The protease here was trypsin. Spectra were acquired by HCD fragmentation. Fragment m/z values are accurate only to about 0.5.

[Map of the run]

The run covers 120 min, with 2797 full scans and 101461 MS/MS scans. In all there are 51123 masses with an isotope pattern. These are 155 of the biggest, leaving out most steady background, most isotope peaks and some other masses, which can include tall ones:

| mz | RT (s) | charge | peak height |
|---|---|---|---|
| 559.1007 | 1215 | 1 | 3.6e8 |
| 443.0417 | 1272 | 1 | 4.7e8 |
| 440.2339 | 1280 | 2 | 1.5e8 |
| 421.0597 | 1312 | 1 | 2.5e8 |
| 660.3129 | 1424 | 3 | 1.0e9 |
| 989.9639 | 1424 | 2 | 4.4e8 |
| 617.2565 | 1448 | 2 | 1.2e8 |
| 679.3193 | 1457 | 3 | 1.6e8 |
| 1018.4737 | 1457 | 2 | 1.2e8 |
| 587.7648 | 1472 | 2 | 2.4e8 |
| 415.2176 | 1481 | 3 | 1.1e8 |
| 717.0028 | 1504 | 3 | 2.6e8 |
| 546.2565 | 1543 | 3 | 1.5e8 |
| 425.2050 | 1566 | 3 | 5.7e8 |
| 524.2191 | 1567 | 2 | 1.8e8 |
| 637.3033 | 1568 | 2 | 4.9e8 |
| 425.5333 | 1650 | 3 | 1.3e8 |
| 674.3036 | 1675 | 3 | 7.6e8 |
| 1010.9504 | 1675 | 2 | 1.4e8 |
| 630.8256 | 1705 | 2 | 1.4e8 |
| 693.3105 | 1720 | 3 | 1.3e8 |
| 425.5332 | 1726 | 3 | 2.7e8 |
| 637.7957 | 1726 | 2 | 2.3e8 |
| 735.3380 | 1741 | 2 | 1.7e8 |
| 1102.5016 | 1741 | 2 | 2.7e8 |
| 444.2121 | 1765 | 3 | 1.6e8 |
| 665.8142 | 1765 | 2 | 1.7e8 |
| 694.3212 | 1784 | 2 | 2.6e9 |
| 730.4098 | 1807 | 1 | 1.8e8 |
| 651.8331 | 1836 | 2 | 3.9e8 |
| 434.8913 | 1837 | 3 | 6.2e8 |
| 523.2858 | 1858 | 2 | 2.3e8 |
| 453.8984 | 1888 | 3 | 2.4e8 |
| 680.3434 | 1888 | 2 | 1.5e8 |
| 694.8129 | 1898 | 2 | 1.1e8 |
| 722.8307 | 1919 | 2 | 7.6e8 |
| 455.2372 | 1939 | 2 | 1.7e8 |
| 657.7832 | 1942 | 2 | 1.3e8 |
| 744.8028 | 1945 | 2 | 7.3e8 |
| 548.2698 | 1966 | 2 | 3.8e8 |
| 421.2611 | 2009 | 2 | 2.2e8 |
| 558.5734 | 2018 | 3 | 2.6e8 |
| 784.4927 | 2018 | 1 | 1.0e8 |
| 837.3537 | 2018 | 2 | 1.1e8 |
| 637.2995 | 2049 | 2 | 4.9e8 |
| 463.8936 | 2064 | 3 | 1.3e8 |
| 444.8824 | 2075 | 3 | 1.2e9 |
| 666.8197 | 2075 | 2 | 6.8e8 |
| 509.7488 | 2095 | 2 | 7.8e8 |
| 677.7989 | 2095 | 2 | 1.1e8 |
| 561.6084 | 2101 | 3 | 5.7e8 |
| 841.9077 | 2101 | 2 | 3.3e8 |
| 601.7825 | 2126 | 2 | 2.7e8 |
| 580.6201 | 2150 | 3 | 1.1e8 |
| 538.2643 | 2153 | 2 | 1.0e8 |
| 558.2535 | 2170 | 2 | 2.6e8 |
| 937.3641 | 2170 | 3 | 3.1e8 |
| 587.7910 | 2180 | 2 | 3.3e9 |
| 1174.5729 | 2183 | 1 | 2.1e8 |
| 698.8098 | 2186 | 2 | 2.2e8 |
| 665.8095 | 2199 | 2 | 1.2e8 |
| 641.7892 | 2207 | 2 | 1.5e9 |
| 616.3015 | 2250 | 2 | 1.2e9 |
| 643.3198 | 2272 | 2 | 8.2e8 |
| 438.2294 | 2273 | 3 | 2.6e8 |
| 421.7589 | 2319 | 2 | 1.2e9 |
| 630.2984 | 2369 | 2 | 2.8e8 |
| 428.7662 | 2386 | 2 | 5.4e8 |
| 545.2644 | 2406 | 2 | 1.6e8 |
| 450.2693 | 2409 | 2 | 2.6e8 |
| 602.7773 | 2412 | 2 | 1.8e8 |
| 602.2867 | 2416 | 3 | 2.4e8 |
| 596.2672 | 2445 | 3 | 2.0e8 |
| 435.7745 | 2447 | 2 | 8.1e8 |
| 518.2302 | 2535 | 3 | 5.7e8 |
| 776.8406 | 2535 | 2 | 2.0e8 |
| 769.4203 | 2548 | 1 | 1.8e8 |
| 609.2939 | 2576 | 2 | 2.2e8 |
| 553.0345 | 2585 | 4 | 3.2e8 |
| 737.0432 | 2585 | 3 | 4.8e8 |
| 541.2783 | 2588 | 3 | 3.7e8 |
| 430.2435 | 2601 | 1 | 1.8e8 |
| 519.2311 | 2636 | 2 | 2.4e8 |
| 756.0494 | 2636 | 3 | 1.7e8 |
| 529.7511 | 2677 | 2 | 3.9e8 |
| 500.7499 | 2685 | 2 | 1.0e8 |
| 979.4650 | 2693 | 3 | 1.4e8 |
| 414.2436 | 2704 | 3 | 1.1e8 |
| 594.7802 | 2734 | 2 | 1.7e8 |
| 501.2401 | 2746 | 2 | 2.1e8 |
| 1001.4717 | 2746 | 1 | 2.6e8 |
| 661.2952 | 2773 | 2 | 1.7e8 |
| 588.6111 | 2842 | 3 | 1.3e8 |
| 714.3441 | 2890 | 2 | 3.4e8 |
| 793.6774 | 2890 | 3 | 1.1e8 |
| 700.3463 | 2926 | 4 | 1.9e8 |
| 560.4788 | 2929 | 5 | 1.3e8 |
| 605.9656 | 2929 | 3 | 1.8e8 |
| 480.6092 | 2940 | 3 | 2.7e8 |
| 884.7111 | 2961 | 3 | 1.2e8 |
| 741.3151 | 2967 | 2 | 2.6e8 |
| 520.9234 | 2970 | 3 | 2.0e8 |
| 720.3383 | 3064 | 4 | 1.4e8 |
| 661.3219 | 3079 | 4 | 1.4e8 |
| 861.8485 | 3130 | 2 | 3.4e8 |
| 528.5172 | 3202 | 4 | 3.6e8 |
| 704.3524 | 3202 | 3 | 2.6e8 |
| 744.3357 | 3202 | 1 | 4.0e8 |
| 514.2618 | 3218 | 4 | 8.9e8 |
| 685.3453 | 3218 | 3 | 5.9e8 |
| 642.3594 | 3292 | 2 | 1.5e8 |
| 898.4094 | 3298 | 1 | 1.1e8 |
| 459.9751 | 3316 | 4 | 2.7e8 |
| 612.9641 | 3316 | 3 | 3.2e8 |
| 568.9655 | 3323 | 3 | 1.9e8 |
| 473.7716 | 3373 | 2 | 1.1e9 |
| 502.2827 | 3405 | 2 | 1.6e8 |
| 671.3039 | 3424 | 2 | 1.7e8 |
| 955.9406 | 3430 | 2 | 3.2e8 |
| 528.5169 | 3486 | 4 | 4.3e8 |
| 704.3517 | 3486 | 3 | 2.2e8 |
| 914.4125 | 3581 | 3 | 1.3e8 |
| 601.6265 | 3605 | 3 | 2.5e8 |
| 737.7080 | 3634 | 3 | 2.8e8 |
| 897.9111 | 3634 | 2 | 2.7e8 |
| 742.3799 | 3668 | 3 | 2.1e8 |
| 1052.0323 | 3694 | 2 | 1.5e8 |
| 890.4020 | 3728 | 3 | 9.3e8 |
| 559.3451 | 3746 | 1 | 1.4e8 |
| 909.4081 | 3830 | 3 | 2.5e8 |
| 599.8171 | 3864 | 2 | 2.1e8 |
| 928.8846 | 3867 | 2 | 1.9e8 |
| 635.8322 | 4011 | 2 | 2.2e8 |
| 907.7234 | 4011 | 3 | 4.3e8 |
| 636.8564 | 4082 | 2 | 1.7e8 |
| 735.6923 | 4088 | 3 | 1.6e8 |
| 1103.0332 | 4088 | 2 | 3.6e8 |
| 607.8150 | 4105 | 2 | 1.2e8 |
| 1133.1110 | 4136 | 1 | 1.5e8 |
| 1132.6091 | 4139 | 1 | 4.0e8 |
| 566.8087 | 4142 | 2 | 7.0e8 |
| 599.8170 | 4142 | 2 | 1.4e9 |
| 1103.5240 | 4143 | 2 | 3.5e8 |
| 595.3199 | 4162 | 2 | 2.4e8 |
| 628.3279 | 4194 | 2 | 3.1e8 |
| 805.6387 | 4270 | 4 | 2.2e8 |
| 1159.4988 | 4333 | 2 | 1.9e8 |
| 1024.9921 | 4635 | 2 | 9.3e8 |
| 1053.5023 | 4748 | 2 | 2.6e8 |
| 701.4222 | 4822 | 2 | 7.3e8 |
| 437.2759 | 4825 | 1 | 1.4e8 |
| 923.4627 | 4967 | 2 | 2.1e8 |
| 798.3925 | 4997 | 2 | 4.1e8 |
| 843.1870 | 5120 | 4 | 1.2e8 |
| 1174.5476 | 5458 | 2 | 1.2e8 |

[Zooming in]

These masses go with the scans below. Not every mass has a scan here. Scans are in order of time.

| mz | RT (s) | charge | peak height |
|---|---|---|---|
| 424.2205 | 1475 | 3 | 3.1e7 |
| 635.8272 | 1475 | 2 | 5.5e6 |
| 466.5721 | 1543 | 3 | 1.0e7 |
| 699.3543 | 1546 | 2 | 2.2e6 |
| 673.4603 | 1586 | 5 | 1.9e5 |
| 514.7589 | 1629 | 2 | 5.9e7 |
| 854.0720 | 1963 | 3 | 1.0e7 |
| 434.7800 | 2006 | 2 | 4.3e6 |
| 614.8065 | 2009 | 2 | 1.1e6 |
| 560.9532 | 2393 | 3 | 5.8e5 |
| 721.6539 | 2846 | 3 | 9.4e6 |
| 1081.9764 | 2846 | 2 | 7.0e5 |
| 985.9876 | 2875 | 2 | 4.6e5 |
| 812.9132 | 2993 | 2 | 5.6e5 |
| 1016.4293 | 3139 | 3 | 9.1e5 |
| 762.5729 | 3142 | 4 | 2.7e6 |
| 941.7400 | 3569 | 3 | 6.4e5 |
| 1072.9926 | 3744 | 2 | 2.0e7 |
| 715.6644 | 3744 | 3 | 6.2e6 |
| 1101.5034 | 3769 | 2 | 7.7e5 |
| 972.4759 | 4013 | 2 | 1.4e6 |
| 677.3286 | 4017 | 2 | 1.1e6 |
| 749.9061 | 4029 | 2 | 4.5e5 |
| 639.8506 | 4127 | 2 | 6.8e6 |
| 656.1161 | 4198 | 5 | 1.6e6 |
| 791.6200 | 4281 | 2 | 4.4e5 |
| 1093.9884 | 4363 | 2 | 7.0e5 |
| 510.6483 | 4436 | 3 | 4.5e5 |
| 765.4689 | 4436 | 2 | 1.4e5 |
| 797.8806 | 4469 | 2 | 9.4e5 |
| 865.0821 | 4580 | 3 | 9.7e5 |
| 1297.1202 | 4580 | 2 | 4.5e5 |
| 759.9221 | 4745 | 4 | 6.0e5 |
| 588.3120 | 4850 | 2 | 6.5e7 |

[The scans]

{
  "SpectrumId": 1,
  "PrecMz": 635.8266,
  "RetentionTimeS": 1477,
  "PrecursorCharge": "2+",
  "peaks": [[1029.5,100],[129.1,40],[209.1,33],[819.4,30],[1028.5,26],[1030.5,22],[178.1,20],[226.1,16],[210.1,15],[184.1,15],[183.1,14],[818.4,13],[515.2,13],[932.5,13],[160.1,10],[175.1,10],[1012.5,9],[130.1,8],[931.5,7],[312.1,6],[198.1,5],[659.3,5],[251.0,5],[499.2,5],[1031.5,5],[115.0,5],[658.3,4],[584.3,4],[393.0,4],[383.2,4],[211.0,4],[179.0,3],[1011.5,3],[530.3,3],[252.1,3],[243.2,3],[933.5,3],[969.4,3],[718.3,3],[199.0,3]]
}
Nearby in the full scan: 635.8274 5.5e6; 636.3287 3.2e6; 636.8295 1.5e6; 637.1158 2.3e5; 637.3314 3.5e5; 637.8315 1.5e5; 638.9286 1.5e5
Matched peaks: 175.1 (y(1)), 226.1 (b(2)-NH3), 243.2 (b(2)), 383.2 (y(3)), 515.2 (y(8)++), 530.3 (y(4)), 658.3 (y(5)), 818.4 (y(6)), 1011.5 (y(8)-NH3), 1028.5 (y(8))
Suggested sequence: NKPIC[Carbamidomethyl]QFAHR (0.99)

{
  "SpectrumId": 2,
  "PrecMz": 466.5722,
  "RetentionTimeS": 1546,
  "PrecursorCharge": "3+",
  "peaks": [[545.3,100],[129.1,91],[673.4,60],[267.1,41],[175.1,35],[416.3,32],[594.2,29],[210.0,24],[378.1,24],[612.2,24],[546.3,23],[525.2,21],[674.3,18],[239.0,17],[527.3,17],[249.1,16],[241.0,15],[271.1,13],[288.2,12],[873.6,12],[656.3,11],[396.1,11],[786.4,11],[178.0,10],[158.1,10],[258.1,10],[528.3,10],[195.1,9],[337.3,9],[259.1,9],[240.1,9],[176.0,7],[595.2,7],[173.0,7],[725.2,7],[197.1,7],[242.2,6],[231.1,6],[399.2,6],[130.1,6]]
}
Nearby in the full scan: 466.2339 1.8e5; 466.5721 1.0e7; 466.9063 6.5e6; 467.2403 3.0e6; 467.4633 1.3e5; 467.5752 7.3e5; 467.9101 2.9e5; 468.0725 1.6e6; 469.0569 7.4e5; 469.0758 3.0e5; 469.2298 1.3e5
Matched peaks: 158.1 (y(1)-NH3), 175.1 (y(1)), 239.0 (a(2)), 249.1 (b(2)-H2O), 267.1 (b(2)), 271.1 (y(2)-NH3), 288.2 (y(2)), 337.3 (y(5)++), 378.1 (b(3)-H2O or y(9)+++), 396.1 (b(3)), 399.2 (y(3)-NH3), 416.3 (y(3)), 525.2 (b(4)), 527.3 (y(4)-H2O), 545.3 (y(4)), 546.3 (y(4) 13C), 594.2 (b(5)-H2O), 595.2 (b(5)-H2O 13C), 612.2 (b(5) or b(10)++), 656.3 (y(5)-NH3), 673.4 (y(5)), 674.3 (y(5) 13C), 725.2 (b(6)), 786.4 (y(6)), 873.6 (y(7))
Suggested sequence: HEEESLKEQLR (0.99)

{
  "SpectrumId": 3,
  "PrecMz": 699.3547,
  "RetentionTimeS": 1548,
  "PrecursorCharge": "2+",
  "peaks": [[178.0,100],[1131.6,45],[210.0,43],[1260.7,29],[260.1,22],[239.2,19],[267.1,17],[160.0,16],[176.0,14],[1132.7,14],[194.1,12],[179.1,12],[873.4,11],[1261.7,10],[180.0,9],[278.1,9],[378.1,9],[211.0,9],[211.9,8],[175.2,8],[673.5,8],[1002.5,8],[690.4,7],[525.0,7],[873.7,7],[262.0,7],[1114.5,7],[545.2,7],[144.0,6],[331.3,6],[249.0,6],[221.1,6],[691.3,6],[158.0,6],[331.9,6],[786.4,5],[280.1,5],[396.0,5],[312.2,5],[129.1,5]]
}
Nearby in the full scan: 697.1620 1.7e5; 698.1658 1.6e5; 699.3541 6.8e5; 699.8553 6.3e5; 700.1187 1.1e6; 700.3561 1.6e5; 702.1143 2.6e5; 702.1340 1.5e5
Same neutral mass as scan 2, in a different charge state and at about the same time. Shared peaks include scan 2's b(2), y(1), y(4), y(5), y(6) and y(7).
Matched peaks: 175.2 (y(1)), 239.2 (a(2)), 249.0 (b(2)-H2O), 267.1 (b(2)), 378.1 (b(3)-H2O), 545.2 (y(4)), 673.5 (y(5)), 690.4 (prec-H2O++), 786.4 (y(6)), 873.4 (y(7)), 1002.5 (y(8)), 1131.6 (y(9)), 1132.7 (y(9) 13C), 1260.7 (y(10)), 1261.7 (y(10) 13C)
Suggested sequence: HEEESLKEQLR (0.99)

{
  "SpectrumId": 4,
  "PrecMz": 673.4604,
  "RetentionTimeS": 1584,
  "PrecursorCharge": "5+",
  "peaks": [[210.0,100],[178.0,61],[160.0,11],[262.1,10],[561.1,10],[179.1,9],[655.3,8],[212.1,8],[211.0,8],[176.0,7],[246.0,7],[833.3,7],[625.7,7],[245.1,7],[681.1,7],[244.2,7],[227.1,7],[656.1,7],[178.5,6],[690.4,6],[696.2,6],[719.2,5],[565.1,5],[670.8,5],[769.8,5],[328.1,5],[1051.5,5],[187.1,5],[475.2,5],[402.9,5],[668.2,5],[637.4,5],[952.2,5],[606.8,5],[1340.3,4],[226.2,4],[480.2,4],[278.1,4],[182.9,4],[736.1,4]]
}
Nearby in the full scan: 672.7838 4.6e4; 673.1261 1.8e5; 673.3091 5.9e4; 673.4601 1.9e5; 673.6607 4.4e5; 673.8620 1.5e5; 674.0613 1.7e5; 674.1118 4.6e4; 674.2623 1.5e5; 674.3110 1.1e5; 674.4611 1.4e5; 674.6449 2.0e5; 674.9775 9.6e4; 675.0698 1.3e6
Matched peaks: none
Suggested sequence: none found

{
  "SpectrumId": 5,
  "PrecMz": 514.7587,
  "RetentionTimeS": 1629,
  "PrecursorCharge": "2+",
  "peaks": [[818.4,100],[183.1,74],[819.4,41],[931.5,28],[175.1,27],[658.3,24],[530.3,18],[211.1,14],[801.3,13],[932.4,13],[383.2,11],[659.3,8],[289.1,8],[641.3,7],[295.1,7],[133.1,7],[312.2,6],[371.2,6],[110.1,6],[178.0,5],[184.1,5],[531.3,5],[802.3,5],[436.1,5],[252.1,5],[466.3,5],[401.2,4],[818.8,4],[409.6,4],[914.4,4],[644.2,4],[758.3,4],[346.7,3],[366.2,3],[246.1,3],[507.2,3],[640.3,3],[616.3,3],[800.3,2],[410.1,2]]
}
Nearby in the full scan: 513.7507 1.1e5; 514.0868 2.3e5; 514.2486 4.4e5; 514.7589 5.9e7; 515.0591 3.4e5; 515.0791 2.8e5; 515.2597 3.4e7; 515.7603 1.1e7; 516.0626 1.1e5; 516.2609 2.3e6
Relative to scan 1, the neutral mass is about 242.14 Da lighter. The peaks in common include scan 1's y(1), y(3), y(4), y(5) and y(6).
Matched peaks: 110.1 (imm. H), 175.1 (y(1)), 183.1 (a(2)), 211.1 (b(2)), 295.1 (y(2)-NH3), 312.2 (y(2)), 366.2 (y(3)-NH3), 371.2 (b(3)), 383.2 (y(3)), 466.3 (y(7)++), 530.3 (y(4)), 531.3 (y(4) 13C), 640.3 (y(5)-H2O), 641.3 (y(5)-NH3), 658.3 (y(5)), 659.3 (y(5) 13C), 800.3 (y(6)-H2O), 801.3 (y(6)-NH3), 802.3 (y(6)-NH3 13C), 818.4 (y(6)), 914.4 (y(7)-NH3), 931.5 (y(7)), 932.4 (y(7) 13C)
Suggested sequence: PIC[Carbamidomethyl]QFAHR (0.99)

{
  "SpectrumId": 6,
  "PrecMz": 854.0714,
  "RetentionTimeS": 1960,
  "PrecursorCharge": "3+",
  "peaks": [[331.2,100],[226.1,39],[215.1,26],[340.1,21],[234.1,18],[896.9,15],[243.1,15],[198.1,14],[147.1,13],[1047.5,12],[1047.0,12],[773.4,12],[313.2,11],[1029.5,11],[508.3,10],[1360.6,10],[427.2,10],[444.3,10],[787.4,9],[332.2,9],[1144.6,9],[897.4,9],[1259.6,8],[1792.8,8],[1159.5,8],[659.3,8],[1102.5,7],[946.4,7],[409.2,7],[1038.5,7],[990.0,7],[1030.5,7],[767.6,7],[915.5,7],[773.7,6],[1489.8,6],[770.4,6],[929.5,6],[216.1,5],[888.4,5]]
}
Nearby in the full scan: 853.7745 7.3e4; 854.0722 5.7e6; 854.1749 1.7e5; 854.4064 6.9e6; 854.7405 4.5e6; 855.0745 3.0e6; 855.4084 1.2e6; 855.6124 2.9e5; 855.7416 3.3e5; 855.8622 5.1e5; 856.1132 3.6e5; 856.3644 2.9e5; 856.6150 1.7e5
Matched peaks: 147.1 (y(1)), 215.1 (a(2)), 226.1 (b(2)-NH3 or b(4)-H2O++), 234.1 (y(2)), 243.1 (b(2)), 313.2 (y(3)-H2O), 331.2 (y(3)), 340.1 (b(3)), 427.2 (y(4)-NH3), 444.3 (y(4)), 659.3 (y(6)), 770.4 (y(7)-NH3), 773.4 (y(21)+++), 787.4 (y(7)), 896.9 (y(16)++), 915.5 (y(8)), 946.4 (y(17)++), 990.0 (y(18)++), 1029.5 (y(9)), 1030.5 (y(9) 13C), 1047.5 (y(19)++), 1144.6 (y(10)), 1159.5 (y(21)++), 1259.6 (y(11)), 1360.6 (y(12)), 1489.8 (y(13)), 1792.8 (y(16))
Suggested sequence: LEPQNSVSSEETDDNKQNTLPSK (0.99)

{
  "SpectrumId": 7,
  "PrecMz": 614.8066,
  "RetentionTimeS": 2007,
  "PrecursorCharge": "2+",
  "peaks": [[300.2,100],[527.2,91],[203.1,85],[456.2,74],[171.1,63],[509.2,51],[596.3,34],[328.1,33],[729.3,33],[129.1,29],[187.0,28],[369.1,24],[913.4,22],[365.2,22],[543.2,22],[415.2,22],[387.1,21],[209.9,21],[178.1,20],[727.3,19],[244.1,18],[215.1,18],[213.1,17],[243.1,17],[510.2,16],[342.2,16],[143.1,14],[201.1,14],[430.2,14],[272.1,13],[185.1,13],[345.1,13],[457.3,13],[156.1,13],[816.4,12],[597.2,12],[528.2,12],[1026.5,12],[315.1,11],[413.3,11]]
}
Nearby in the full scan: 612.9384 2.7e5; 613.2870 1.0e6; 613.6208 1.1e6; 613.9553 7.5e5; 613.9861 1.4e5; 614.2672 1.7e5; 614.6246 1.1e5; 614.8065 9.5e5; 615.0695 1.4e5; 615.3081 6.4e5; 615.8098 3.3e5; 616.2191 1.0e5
Matched peaks: 143.1 (a(2)), 171.1 (b(2)), 185.1 (y(2)-H2O), 203.1 (y(2)), 272.1 (a(3)), 300.2 (b(3)), 365.2 (y(7)++), 413.3 (b(4)), 729.3 (y(7)), 816.4 (y(8)), 1026.5 (b(10))
Suggested sequence: IGELSPDDKAPS (0.99)

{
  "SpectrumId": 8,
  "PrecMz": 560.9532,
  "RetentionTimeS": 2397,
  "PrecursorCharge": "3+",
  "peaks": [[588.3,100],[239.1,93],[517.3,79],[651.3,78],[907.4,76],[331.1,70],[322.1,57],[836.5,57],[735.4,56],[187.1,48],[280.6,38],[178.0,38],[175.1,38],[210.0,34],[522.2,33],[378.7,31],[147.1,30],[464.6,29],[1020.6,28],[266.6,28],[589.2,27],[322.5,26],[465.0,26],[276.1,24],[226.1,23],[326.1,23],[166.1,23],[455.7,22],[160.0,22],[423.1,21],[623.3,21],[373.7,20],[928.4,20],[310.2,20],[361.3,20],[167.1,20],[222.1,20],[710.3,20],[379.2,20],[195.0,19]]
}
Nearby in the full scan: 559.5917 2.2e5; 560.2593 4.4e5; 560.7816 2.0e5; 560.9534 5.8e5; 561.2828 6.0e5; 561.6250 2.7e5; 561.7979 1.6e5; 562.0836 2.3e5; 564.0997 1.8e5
Matched peaks: 175.1 (y(1)), 239.1 (b(2)), 280.6 (b(5)++), 326.1 (b(3)), 331.1 (b(6)++), 361.3 (y(3)), 423.1 (b(4) or b(8)++), 517.3 (y(5)), 588.3 (y(6)), 589.2 (y(6) 13C), 735.4 (y(7)), 836.5 (y(8)), 907.4 (y(9)), 928.4 (b(9)-H2O), 1020.6 (y(10))
Suggested sequence: THSPHTLATFAGVGER (0.99)

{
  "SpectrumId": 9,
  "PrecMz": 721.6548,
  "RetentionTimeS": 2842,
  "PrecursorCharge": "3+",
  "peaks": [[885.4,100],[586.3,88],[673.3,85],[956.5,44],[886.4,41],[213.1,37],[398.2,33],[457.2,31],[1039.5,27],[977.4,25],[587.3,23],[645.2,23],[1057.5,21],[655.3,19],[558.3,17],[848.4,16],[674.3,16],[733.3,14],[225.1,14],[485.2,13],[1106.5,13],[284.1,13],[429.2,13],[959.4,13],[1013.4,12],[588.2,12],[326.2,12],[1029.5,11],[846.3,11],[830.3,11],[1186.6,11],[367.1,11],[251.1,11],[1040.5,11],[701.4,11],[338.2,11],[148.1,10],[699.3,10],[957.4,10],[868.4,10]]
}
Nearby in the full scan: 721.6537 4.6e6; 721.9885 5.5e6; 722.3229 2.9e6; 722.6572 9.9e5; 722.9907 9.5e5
Matched peaks: 148.1 (y(1)), 367.1 (y(6)++), 398.2 (y(3)), 429.2 (a(4)), 457.2 (b(4)), 485.2 (y(4)), 558.3 (a(5)), 586.3 (y(5) or b(5)), 655.3 (b(6)-H2O), 673.3 (b(6)), 674.3 (b(6) 13C), 733.3 (y(6)), 830.3 (y(7)-H2O), 848.4 (y(7)), 868.4 (b(8)-NH3), 885.4 (b(8)), 886.4 (b(8) 13C), 956.5 (b(9)), 957.4 (b(9) 13C), 959.4 (y(8)-H2O), 977.4 (y(8)), 1039.5 (b(10)-H2O), 1040.5 (b(10)-H2O 13C), 1057.5 (b(10)), 1106.5 (y(9)), 1186.6 (b(11))
Suggested sequence: RSNVESPDATEEDFTSHIE (0.99)

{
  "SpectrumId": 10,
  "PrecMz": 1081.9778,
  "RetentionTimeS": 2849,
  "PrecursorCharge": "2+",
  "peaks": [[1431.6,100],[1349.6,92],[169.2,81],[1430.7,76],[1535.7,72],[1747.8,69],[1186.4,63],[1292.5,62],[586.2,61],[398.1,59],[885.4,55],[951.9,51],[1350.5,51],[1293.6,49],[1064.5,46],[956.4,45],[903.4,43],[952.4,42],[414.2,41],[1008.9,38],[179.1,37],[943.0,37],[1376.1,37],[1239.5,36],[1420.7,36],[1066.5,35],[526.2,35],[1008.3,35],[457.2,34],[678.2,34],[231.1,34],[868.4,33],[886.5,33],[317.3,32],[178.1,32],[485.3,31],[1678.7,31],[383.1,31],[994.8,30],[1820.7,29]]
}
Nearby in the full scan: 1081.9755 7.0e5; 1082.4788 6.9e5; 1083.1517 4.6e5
Same neutral mass as scan 9, at another charge and at about the same time. Recurring here: scan 9's b(4), b(8), b(9), b(11), y(3) and y(4).
Matched peaks: 398.1 (y(3)), 457.2 (b(4)), 485.3 (y(4)), 586.2 (y(5) or b(5)), 868.4 (b(8)-NH3), 885.4 (b(8)), 886.5 (b(8) 13C), 903.4 (y(16)++), 956.4 (b(9)), 1186.4 (b(11)), 1678.7 (b(15))
Suggested sequence: RSNVESPDATEEDFTSHIE (0.99)

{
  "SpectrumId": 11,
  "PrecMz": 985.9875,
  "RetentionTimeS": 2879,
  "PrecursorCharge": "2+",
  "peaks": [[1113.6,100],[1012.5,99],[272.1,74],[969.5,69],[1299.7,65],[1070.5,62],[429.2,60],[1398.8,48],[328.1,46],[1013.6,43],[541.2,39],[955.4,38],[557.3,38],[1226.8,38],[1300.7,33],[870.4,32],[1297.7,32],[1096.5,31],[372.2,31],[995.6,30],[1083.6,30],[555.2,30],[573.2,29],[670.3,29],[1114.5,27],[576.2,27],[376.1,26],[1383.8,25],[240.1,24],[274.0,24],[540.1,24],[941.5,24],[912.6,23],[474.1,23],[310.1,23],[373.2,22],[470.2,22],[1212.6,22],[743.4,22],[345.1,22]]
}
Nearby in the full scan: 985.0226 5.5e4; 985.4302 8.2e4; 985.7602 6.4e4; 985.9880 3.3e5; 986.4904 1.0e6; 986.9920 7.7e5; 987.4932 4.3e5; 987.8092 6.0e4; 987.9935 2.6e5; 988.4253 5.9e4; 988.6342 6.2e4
Matched peaks: 328.1 (b(3)-H2O), 372.2 (y(4)), 429.2 (y(5)), 474.1 (b(4)), 555.2 (b(5)-H2O), 557.3 (y(6)), 573.2 (b(5)), 670.3 (y(7)), 870.4 (y(9) or b(8)-H2O), 912.6 (y(19)-H2O++), 941.5 (y(10)), 1012.5 (y(11)), 1013.6 (y(11) 13C), 1083.6 (y(12)), 1212.6 (y(13)), 1299.7 (y(14)), 1300.7 (y(14) 13C), 1398.8 (y(15))
Suggested sequence: ESEQVVSEAAAAEIQGPGAK (0.99)

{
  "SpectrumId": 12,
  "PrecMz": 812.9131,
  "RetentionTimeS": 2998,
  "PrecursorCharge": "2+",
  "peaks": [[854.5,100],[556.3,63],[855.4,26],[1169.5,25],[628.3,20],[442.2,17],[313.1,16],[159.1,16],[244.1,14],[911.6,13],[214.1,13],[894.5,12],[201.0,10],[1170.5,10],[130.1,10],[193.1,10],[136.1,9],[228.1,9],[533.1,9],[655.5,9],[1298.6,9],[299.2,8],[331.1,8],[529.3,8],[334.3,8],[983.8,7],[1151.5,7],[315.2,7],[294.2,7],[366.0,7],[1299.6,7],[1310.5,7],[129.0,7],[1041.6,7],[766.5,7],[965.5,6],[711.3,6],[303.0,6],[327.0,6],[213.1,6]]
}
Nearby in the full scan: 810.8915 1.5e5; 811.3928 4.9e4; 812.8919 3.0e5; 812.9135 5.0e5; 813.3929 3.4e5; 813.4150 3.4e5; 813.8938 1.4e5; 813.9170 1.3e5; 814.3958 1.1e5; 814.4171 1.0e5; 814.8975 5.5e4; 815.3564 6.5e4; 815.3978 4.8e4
Matched peaks: 129.0 (a(2)), 214.1 (b(3)), 299.2 (a(4)), 442.2 (y(4)), 628.3 (y(6)), 854.5 (y(8)), 855.4 (y(8) 13C), 965.5 (y(9)-H2O), 1151.5 (y(10)-H2O), 1169.5 (y(10)), 1170.5 (y(10) 13C), 1298.6 (y(11)), 1299.6 (y(11) 13C)
Suggested sequence: VGGLEE[Carbamidomethyl]EPESVGPLR (0.65)

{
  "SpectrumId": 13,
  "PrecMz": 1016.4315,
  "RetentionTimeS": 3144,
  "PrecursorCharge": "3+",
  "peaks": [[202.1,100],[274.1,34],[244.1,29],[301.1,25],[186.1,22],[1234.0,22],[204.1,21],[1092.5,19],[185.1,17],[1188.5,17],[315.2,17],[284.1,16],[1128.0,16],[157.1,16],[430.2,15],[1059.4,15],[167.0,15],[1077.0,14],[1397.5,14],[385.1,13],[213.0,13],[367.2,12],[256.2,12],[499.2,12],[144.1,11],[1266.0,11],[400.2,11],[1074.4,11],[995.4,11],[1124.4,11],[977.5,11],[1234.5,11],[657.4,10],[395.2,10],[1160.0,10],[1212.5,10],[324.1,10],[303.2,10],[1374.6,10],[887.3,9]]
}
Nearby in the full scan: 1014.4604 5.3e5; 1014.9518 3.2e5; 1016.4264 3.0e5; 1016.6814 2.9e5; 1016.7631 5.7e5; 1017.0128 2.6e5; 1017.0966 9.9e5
Matched peaks: 185.1 (b(2)-NH3), 202.1 (b(2)), 244.1 (y(2)), 284.1 (b(3)-NH3 or y(5)++), 301.1 (b(3)), 315.2 (y(3)), 430.2 (y(4) or b(4)), 499.2 (b(5)-H2O), 887.3 (y(15)++), 995.4 (b(18)++), 1059.4 (y(9)), 1074.4 (y(18)++), 1124.4 (y(19)++), 1160.0 (y(20)++), 1188.5 (y(10)), 1266.0 (y(22)++)
Suggested sequence: SNVESPDATEEDFTSHIESEEM[Oxidation]HDAPK (0.95)

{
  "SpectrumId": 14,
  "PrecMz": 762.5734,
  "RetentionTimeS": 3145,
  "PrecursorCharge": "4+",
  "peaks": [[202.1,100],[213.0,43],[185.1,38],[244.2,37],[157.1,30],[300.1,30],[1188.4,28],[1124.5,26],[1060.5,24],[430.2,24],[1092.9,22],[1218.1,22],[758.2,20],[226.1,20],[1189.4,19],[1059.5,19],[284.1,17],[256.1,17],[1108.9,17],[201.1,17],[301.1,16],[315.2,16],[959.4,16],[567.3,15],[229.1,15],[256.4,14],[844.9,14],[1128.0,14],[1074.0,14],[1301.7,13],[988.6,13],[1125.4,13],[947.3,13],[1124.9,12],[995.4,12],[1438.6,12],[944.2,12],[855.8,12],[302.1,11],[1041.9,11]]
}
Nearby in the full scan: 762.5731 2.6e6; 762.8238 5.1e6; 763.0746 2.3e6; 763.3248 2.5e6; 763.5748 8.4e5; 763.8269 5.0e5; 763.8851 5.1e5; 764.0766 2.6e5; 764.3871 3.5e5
The same neutral mass as scan 13, at another charge and at about the same time. Recurring here: scan 13's b(2), b(18)++, y(2), y(3), y(9), y(10), y(18)++ and y(19)++.
Matched peaks: 185.1 (b(2)-NH3), 202.1 (b(2)), 226.1 (y(2)-H2O), 244.2 (y(2)), 284.1 (b(3)-NH3 or y(5)++), 315.2 (y(3)), 430.2 (y(4) or b(4)), 567.3 (y(5)), 758.2 (prec-H2O++++), 995.4 (b(18)++), 1059.5 (y(9)), 1074.0 (y(18)++), 1124.5 (y(19)++), 1188.4 (y(10)), 1189.4 (y(10) 13C), 1301.7 (y(11)), 1438.6 (y(12))
Suggested sequence: SNVESPDATEEDFTSHIESEEM[Oxidation]HDAPK (0.90)

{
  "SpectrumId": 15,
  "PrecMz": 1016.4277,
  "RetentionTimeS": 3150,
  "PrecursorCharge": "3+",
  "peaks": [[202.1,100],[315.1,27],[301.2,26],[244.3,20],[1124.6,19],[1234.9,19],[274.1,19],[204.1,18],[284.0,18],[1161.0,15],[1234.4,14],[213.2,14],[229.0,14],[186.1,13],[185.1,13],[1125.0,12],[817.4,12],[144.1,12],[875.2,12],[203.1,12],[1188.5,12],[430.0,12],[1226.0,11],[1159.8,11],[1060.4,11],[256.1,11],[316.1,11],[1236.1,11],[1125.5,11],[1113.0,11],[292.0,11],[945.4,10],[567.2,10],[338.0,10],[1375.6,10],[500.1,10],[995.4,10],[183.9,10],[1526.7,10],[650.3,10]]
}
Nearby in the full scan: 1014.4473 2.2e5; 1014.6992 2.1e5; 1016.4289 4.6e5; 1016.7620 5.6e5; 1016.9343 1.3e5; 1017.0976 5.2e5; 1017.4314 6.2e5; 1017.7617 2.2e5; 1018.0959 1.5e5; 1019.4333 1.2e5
Same neutral mass as scan 14, at another charge and at about the same time. Shared peaks include scan 14's b(2), b(18)++, y(2), y(3), y(5), y(10) and y(19)++.
Matched peaks: 185.1 (b(2)-NH3), 202.1 (b(2)), 244.3 (y(2)), 284.0 (b(3)-NH3 or y(5)++), 301.2 (b(3)), 315.1 (y(3)), 430.0 (y(4) or b(4)), 500.1 (b(5)-NH3), 567.2 (y(5)), 945.4 (y(16)++), 995.4 (b(18)++), 1124.6 (y(19)++), 1159.8 (y(20)++), 1188.5 (y(10))
Suggested sequence: SNVESPDATEEDFTSHIESEEM[Oxidation]HDAPK (0.90)

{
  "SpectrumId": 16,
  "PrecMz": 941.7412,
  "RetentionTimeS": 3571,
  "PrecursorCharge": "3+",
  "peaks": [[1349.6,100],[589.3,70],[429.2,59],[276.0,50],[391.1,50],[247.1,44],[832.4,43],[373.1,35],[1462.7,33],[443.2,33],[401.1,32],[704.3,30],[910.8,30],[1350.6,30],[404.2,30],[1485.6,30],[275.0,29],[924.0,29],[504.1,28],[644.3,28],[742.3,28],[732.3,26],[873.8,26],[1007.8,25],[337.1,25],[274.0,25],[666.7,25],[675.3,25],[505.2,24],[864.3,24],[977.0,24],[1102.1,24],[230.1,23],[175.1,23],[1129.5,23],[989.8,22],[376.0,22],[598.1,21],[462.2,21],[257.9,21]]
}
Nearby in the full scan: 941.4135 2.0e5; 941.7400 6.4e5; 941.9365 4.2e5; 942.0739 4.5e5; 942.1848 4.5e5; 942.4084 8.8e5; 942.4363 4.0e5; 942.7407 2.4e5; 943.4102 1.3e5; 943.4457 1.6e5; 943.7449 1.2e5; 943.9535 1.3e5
Matched peaks: 429.2 (y(4)), 589.3 (y(5)), 598.1 (y(15)+++), 675.3 (y(11)++), 704.3 (y(6)), 732.3 (y(12)++), 742.3 (b(7)-NH3), 832.4 (y(7)), 1129.5 (b(10)-H2O), 1349.6 (y(11)), 1350.6 (y(11) 13C), 1462.7 (y(12))
Suggested sequence: VC[Carbamidomethyl]DNGNVLC[Carbamidomethyl]DDVIC[Carbamidomethyl]DELKDC[Carbamidomethyl]PNAK (0.90)

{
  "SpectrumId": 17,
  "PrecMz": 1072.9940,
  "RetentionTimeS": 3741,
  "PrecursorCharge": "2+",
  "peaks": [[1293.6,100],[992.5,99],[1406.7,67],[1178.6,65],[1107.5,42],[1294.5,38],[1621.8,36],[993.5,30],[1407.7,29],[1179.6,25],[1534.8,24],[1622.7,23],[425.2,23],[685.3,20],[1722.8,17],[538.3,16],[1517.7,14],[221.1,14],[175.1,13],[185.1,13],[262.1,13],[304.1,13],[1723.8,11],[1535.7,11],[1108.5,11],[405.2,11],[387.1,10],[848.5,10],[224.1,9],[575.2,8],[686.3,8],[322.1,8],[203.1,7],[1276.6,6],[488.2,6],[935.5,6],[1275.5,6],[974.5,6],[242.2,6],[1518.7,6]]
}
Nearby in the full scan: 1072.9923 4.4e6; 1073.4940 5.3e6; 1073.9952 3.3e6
Matched peaks: 175.1 (y(1)), 203.1 (b(2)-H2O), 221.1 (b(2)), 262.1 (y(2)), 304.1 (b(3)-H2O), 322.1 (b(3)), 405.2 (b(4)-H2O), 425.2 (y(3)), 538.3 (y(4)), 685.3 (y(5)), 686.3 (y(5) 13C), 848.5 (y(6)), 935.5 (y(7)), 974.5 (y(8)-H2O), 992.5 (y(8)), 993.5 (y(8) 13C), 1107.5 (y(9)), 1108.5 (y(9) 13C), 1178.6 (y(10)), 1179.6 (y(10) 13C), 1275.5 (y(11)-H2O), 1276.6 (y(11)-NH3), 1293.6 (y(11)), 1294.5 (y(11) 13C), 1406.7 (y(12)), 1407.7 (y(12) 13C), 1517.7 (y(13)-NH3), 1518.7 (y(13)-NH3 13C), 1534.8 (y(13)), 1535.7 (y(13) 13C), 1621.8 (y(14)), 1622.7 (y(14) 13C), 1722.8 (y(15)), 1723.8 (y(15) 13C)
Suggested sequence: YGTTTSQLDADGSYFLYSR (0.99)

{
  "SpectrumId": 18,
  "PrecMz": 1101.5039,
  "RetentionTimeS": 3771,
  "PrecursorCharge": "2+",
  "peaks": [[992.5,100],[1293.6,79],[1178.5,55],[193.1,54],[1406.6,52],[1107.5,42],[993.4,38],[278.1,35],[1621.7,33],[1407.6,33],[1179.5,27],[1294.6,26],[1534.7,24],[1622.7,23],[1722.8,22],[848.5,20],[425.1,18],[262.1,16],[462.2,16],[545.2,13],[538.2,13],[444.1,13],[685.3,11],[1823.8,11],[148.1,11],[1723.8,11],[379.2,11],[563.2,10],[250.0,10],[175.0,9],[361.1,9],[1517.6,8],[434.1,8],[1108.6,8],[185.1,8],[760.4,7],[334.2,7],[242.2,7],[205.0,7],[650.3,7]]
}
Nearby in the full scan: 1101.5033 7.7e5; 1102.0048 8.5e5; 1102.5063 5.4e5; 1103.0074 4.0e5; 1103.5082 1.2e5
Compared with scan 17, the neutral mass is about 57.02 Da heavier. Recurring here: that scan's y(8), y(9), y(10), y(11), y(12), y(13), y(14) and y(15). Shifted by that mass: that scan's b(2) to 278.1, b(3) to 379.2.
Matched peaks: 175.0 (y(1)), 193.1 (a(1)), 250.0 (a(2)), 262.1 (y(2)), 278.1 (b(2)), 361.1 (b(3)-H2O), 379.2 (b(3)), 425.1 (y(3)), 462.2 (b(4)-H2O), 538.2 (y(4)), 545.2 (y(9)-H2O++), 563.2 (b(5)-H2O), 650.3 (b(6)-H2O), 685.3 (y(5)), 848.5 (y(6)), 992.5 (y(8)), 993.4 (y(8) 13C), 1107.5 (y(9)), 1108.6 (y(9) 13C), 1178.5 (y(10)), 1179.5 (y(10) 13C), 1293.6 (y(11)), 1294.6 (y(11) 13C), 1406.6 (y(12)), 1407.6 (y(12) 13C), 1517.6 (b(14)), 1534.7 (y(13)), 1621.7 (y(14)), 1622.7 (y(14) 13C), 1722.8 (y(15)), 1723.8 (y(15) 13C), 1823.8 (y(16))
Suggested sequence: [Carbamidomethyl]-YGTTTSQLDADGSYFLYSR (0.60)

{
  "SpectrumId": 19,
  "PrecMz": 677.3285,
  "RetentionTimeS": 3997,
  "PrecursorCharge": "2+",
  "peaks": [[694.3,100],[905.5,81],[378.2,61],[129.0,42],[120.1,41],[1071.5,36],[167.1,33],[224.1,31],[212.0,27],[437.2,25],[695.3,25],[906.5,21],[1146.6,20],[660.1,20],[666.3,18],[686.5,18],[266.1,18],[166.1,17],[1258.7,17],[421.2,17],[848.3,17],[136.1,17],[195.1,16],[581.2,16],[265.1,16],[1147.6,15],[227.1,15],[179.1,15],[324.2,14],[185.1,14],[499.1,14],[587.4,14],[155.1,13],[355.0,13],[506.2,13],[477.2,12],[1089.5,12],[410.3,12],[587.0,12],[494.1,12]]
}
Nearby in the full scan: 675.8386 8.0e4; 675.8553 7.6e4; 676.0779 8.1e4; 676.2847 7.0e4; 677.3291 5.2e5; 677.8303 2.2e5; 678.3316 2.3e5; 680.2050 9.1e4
Matched peaks: 120.1 (imm. F), 166.1 (y(1)), 265.1 (y(2)), 355.0 (b(3)), 506.2 (y(5)), 581.2 (b(5)), 666.3 (a(6)), 694.3 (b(6)), 695.3 (b(6) 13C), 848.3 (b(8)), 905.5 (b(9)), 906.5 (b(9) 13C), 1071.5 (b(11)-H2O), 1089.5 (b(11))
Suggested sequence: C[Carbamidomethyl]PPPELPGGPSVF (0.99)

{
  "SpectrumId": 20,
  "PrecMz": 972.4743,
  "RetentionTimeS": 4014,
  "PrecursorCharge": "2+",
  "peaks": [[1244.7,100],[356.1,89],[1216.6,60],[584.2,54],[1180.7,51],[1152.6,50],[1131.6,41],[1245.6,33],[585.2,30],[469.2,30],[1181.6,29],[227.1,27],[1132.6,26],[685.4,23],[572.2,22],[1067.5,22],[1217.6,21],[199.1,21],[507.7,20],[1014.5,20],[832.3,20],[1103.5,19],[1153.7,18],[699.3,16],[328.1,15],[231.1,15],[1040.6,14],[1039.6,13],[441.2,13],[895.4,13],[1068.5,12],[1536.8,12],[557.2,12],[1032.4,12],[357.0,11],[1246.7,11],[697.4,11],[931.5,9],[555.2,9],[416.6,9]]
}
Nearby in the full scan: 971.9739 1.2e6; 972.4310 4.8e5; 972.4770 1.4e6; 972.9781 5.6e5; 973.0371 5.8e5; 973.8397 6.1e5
Matched peaks: 231.1 (y(2)), 328.1 (b(3)), 555.2 (b(5)-NH3), 572.2 (b(5)), 685.4 (b(6)), 699.3 (y(6)), 832.3 (b(7)), 931.5 (b(8)), 1014.5 (b(9)-H2O), 1032.4 (b(9)), 1103.5 (a(10)), 1131.6 (b(10)), 1132.6 (b(10) 13C), 1216.6 (a(11)), 1244.7 (b(11)), 1245.6 (b(11) 13C)
Suggested sequence: RGNEDIM[Oxidation]VTVIPEEIDP as its M+1 isotope (0.99)

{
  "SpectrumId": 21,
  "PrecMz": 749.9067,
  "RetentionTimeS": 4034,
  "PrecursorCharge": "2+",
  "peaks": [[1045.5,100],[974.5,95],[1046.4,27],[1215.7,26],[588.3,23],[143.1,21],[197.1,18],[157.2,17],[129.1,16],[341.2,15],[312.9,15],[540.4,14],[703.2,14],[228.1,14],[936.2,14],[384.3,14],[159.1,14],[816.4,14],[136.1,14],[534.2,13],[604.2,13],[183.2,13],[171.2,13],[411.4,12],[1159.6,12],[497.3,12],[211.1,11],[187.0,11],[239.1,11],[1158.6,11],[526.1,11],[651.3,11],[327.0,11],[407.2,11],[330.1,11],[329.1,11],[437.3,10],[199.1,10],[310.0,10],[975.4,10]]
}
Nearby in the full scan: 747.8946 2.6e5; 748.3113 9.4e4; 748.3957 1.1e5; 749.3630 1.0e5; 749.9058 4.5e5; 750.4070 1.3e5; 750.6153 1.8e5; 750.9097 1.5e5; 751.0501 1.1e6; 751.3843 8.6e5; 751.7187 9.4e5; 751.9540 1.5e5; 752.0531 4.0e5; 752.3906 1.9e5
Matched peaks: 143.1 (a(2)), 157.2 (y(1)-H2O), 171.2 (b(2)), 329.1 (y(3)), 341.2 (b(4)), 437.3 (b(5)-NH3), 497.3 (a(6)), 588.3 (y(5)), 703.2 (y(6)), 816.4 (y(7)), 974.5 (y(9)), 975.4 (y(9) 13C), 1045.5 (y(10)), 1046.4 (y(10) 13C), 1158.6 (y(11)), 1215.7 (y(12))
Suggested sequence: GLIGLAGTIDC[Carbamidomethyl]VGPR (0.99)

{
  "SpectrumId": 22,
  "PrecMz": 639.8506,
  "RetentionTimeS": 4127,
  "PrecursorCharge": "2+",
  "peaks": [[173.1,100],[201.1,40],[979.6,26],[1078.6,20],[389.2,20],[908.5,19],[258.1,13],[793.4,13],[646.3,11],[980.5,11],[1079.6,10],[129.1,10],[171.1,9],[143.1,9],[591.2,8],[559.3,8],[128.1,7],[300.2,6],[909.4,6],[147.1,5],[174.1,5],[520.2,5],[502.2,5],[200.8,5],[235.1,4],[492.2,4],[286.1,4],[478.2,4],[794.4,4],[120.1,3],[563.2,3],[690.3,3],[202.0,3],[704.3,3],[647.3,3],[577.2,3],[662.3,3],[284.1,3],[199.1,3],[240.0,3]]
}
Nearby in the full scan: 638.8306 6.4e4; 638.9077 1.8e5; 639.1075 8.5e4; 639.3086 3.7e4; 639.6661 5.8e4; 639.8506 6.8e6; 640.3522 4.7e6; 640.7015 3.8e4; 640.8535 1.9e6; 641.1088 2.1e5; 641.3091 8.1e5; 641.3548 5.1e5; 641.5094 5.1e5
Matched peaks: 120.1 (imm. F), 129.1 (y(1)-H2O), 147.1 (y(1)), 173.1 (a(2)), 201.1 (b(2)), 258.1 (y(2)-H2O), 300.2 (b(3)), 389.2 (y(3)), 502.2 (y(4)), 559.3 (y(5)), 646.3 (y(6)), 647.3 (y(6) 13C), 793.4 (y(7)), 794.4 (y(7) 13C), 908.5 (y(8)), 909.4 (y(8) 13C), 979.6 (y(9)), 980.5 (y(9) 13C), 1078.6 (y(10)), 1079.6 (y(10) 13C)
Suggested sequence: TVVADFSGLLEK (0.99)

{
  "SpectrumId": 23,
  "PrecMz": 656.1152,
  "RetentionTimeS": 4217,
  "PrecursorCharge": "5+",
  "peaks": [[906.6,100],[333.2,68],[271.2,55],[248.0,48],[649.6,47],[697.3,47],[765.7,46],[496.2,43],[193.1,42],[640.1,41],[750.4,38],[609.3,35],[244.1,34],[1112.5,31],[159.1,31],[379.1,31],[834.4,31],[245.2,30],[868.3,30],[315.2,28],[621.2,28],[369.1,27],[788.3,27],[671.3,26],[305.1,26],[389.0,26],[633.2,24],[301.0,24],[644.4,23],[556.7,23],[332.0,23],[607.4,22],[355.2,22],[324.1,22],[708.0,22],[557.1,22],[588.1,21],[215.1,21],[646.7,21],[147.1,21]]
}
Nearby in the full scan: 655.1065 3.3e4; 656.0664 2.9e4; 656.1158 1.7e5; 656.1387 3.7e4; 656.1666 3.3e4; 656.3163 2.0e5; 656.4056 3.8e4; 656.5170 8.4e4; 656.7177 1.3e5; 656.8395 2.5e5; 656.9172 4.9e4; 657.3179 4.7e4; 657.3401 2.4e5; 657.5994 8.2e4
Matched peaks: 147.1 (y(1)), 244.1 (b(2)), 315.2 (b(3) or y(3)-NH3), 324.1 (y(7)++), 332.0 (y(3)), 389.0 (y(4)), 868.3 (b(16)++)
Suggested sequence: [Carbamidomethyl]-GEAQSGNQHPEEGKTQRPLDVEDAGVTGGQK (0.35)

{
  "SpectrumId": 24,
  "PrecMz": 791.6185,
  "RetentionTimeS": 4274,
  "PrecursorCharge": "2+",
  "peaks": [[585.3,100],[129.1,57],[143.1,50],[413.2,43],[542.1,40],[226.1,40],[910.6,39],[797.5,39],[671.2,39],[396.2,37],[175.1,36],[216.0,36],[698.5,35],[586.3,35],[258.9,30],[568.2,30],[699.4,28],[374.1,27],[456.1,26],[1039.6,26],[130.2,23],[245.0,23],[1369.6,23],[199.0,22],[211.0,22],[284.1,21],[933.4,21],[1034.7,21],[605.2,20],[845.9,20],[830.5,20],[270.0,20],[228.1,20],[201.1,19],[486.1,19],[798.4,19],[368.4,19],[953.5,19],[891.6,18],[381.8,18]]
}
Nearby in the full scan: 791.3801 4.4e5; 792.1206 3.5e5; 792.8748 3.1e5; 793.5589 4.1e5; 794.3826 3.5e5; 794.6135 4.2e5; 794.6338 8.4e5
Matched peaks: none
Suggested sequence: unknown

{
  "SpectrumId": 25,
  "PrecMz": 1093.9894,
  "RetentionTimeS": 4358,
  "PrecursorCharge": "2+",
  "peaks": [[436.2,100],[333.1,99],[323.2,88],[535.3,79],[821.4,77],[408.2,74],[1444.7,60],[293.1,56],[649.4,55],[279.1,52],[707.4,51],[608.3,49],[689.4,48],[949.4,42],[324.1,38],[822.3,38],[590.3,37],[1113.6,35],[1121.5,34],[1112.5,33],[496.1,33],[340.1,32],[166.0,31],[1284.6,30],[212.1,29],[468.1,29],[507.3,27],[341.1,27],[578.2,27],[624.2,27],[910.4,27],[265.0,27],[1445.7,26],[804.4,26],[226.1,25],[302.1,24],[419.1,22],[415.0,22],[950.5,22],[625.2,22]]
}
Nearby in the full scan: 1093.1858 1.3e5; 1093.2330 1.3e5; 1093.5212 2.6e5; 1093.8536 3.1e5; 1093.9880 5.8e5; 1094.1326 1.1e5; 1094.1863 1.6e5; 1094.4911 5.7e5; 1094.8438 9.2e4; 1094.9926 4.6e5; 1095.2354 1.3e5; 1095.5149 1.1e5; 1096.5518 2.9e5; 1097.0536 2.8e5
Matched peaks: 166.0 (y(1)), 279.1 (y(2)), 408.2 (y(3)), 590.3 (b(6)-H2O), 608.3 (b(6)), 689.4 (b(7)-H2O), 707.4 (b(7)), 804.4 (b(8)-NH3), 821.4 (b(8)), 822.3 (b(8) 13C), 1121.5 (b(11)), 1284.6 (b(12)), 1444.7 (b(13)), 1445.7 (b(13) 13C)
Suggested sequence: ATPPQIVNGDQYC[Carbamidomethyl]GDYELF (0.99)

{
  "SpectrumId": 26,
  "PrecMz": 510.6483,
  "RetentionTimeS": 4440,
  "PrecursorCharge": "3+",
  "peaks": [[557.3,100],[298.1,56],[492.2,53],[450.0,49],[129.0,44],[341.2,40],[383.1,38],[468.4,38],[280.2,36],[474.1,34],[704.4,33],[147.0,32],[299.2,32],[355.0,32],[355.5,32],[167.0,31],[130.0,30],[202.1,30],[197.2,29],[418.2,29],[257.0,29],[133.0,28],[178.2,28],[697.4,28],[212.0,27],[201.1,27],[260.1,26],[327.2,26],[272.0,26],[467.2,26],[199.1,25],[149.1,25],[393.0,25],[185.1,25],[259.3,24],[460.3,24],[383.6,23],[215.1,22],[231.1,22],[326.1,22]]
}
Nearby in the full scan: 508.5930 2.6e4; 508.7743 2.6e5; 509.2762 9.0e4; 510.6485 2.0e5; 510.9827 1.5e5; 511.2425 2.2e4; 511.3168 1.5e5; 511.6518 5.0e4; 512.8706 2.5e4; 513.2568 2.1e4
Matched peaks: 129.0 (y(1)-H2O), 147.0 (y(1)), 178.2 (b(3)++), 260.1 (y(2)), 327.2 (a(3)), 460.3 (y(4)), 468.4 (b(4)), 557.3 (y(5)), 697.4 (b(6)), 704.4 (y(6))
Suggested sequence: KLLLQTEFPSLLK (0.99)

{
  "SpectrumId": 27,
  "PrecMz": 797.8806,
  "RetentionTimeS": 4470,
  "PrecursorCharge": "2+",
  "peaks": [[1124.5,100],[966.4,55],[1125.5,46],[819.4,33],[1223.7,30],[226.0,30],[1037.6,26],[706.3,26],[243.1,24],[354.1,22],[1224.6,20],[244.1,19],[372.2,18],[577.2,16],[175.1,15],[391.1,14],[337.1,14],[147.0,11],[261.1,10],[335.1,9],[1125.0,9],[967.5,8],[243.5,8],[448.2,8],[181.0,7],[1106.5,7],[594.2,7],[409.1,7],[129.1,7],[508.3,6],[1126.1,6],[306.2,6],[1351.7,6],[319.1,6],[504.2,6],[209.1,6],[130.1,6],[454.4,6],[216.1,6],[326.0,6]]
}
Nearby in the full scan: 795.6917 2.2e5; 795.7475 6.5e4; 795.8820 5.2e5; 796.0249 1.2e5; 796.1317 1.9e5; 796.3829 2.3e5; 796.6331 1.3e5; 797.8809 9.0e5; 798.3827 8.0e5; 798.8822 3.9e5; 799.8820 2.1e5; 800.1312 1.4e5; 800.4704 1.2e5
Matched peaks: 175.1 (y(1)), 216.1 (a(2)), 226.0 (b(2)-H2O), 335.1 (y(2)), 354.1 (b(3)-H2O), 372.2 (b(3)), 448.2 (y(3)), 577.2 (y(4)), 706.3 (y(5)), 819.4 (y(6)), 966.4 (y(7)), 967.5 (y(7) 13C), 1037.6 (y(8)), 1106.5 (y(9)-H2O), 1124.5 (y(9)), 1223.7 (y(10)), 1224.6 (y(10) 13C), 1351.7 (y(11))
Suggested sequence: ENQVSAFLEEIC[Carbamidomethyl]R (0.99)

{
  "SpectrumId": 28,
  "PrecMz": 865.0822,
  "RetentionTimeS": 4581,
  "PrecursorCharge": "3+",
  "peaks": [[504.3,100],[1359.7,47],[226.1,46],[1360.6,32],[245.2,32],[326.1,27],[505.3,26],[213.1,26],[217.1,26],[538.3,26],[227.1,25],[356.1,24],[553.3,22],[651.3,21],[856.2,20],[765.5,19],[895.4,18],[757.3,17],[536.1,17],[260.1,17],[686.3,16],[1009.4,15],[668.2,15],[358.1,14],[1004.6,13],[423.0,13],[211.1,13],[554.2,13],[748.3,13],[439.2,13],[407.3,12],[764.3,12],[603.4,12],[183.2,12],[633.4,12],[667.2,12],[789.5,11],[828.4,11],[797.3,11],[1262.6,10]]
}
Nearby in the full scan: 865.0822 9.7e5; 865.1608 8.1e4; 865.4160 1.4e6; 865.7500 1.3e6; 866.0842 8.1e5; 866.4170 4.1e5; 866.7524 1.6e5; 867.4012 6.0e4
Matched peaks: 217.1 (a(2)), 245.2 (b(2)), 260.1 (y(2)), 407.3 (y(3)), 439.2 (b(4)-H2O), 504.3 (y(4)), 505.3 (y(4) 13C), 536.1 (b(5)-H2O), 603.4 (y(5)), 667.2 (b(6)), 764.3 (b(7)-H2O), 789.5 (y(7)), 895.4 (b(8)), 1004.6 (y(9)), 1009.4 (b(9)), 1262.6 (y(11)), 1359.7 (y(12)), 1360.6 (y(12) 13C)
Suggested sequence: EDPDPLDLNPQPEESQDAVPFLK (0.99)

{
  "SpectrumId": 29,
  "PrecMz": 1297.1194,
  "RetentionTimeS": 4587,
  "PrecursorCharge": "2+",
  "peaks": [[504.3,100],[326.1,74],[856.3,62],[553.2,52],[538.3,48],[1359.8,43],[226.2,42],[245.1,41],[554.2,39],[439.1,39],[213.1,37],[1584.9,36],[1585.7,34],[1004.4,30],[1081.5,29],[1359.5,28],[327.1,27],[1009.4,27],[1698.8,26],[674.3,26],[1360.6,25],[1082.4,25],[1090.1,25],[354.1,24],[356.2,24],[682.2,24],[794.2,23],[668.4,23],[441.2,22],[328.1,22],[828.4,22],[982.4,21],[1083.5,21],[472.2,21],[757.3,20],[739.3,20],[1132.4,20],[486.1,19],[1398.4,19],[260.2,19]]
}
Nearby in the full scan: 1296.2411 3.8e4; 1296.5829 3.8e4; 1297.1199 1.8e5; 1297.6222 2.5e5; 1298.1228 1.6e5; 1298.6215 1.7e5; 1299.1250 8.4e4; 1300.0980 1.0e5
The same neutral mass as scan 28, in a different charge state and at about the same time. Recurring here: that scan's b(2), b(9), y(2), y(4), y(9) and y(12).
Matched peaks: 245.1 (b(2)), 260.2 (y(2)), 439.1 (b(4)-H2O), 504.3 (y(4)), 674.3 (y(6)), 1004.4 (y(9)), 1009.4 (b(9)), 1359.8 (y(12)), 1360.6 (y(12) 13C), 1584.9 (y(14)), 1585.7 (y(14) 13C), 1698.8 (y(15))
Suggested sequence: EDPDPLDLNPQPEESQDAVPFLK (0.90)

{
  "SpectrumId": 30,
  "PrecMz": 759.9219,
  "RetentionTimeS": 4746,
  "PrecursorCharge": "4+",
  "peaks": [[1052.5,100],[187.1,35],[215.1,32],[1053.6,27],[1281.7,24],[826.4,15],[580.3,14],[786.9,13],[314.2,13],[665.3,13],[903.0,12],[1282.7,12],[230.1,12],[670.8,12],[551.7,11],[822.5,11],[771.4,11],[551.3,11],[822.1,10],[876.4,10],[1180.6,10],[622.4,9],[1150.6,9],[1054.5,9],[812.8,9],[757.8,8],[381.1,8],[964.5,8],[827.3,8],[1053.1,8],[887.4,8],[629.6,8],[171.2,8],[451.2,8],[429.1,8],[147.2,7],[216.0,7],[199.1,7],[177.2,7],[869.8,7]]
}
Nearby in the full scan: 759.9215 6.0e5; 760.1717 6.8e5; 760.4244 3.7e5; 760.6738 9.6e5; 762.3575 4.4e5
Matched peaks: 187.1 (a(2)), 215.1 (b(2)), 314.2 (b(3)), 551.7 (b(10)++), 580.3 (b(6)-H2O), 786.9 (b(14)++), 822.1 (b(15)++), 826.4 (y(7)), 827.3 (y(7) 13C), 964.5 (b(9)), 1052.5 (y(9)), 1180.6 (y(10)), 1281.7 (y(11)), 1282.7 (y(11) 13C)
Suggested sequence: DVVVGQRPLHLLEDAITKPELRPC[Carbamidomethyl]PAL (0.90)

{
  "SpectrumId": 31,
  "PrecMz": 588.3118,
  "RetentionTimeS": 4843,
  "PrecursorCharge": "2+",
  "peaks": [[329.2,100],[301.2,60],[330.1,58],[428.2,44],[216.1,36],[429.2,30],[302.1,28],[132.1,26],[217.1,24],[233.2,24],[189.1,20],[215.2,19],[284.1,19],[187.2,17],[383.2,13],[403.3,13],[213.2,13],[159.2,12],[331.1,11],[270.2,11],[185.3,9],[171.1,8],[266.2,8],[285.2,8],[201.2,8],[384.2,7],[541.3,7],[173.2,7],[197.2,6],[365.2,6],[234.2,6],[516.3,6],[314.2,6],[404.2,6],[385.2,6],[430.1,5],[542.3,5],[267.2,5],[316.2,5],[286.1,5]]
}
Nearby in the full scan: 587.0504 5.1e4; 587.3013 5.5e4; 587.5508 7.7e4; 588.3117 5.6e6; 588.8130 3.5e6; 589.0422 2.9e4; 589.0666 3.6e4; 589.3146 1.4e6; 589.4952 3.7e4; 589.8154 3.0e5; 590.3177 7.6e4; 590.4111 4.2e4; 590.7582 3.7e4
Matched peaks: none
Suggested sequence: unknown

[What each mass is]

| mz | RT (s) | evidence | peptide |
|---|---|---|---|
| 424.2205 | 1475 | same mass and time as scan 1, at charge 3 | NKPIC[Carbamidomethyl]QFAHR |
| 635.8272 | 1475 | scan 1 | NKPIC[Carbamidomethyl]QFAHR |
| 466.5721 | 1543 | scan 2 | HEEESLKEQLR |
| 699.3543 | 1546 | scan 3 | HEEESLKEQLR |
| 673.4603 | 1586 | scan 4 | unassigned |
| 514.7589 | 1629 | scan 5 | PIC[Carbamidomethyl]QFAHR |
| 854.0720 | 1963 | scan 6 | LEPQNSVSSEETDDNKQNTLPSK |
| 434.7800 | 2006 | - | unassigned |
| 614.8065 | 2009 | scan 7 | IGELSPDDKAPS |
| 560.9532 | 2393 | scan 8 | THSPHTLATFAGVGER |
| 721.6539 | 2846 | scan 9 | RSNVESPDATEEDFTSHIE |
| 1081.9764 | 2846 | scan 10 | RSNVESPDATEEDFTSHIE |
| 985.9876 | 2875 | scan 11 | ESEQVVSEAAAAEIQGPGAK |
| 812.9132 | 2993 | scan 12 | VGGLEE[Carbamidomethyl]EPESVGPLR (uncertain) |
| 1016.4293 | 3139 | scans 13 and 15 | SNVESPDATEEDFTSHIESEEM[Oxidation]HDAPK |
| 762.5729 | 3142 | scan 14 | SNVESPDATEEDFTSHIESEEM[Oxidation]HDAPK |
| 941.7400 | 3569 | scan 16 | VC[Carbamidomethyl]DNGNVLC[Carbamidomethyl]DDVIC[Carbamidomethyl]DELKDC[Carbamidomethyl]PNAK |
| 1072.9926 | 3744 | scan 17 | YGTTTSQLDADGSYFLYSR |
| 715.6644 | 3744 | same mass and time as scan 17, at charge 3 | YGTTTSQLDADGSYFLYSR |
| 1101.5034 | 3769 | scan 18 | [Carbamidomethyl]-YGTTTSQLDADGSYFLYSR (uncertain) |
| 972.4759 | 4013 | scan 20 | RGNEDIM[Oxidation]VTVIPEEIDP as its M+1 isotope |
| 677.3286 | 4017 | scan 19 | C[Carbamidomethyl]PPPELPGGPSVF |
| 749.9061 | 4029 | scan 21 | GLIGLAGTIDC[Carbamidomethyl]VGPR |
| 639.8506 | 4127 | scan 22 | TVVADFSGLLEK |
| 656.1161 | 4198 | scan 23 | [Carbamidomethyl]-GEAQSGNQHPEEGKTQRPLDVEDAGVTGGQK (only a guess) |
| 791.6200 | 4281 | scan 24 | unassigned |
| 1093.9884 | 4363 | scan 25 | ATPPQIVNGDQYC[Carbamidomethyl]GDYELF |
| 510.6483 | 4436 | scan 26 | KLLLQTEFPSLLK |
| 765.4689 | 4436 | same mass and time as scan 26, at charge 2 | KLLLQTEFPSLLK |
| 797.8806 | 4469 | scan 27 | ENQVSAFLEEIC[Carbamidomethyl]R |
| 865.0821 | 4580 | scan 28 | EDPDPLDLNPQPEESQDAVPFLK |
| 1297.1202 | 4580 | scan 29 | EDPDPLDLNPQPEESQDAVPFLK |
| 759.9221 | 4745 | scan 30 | DVVVGQRPLHLLEDAITKPELRPC[Carbamidomethyl]PAL |
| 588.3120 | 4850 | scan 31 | unassigned |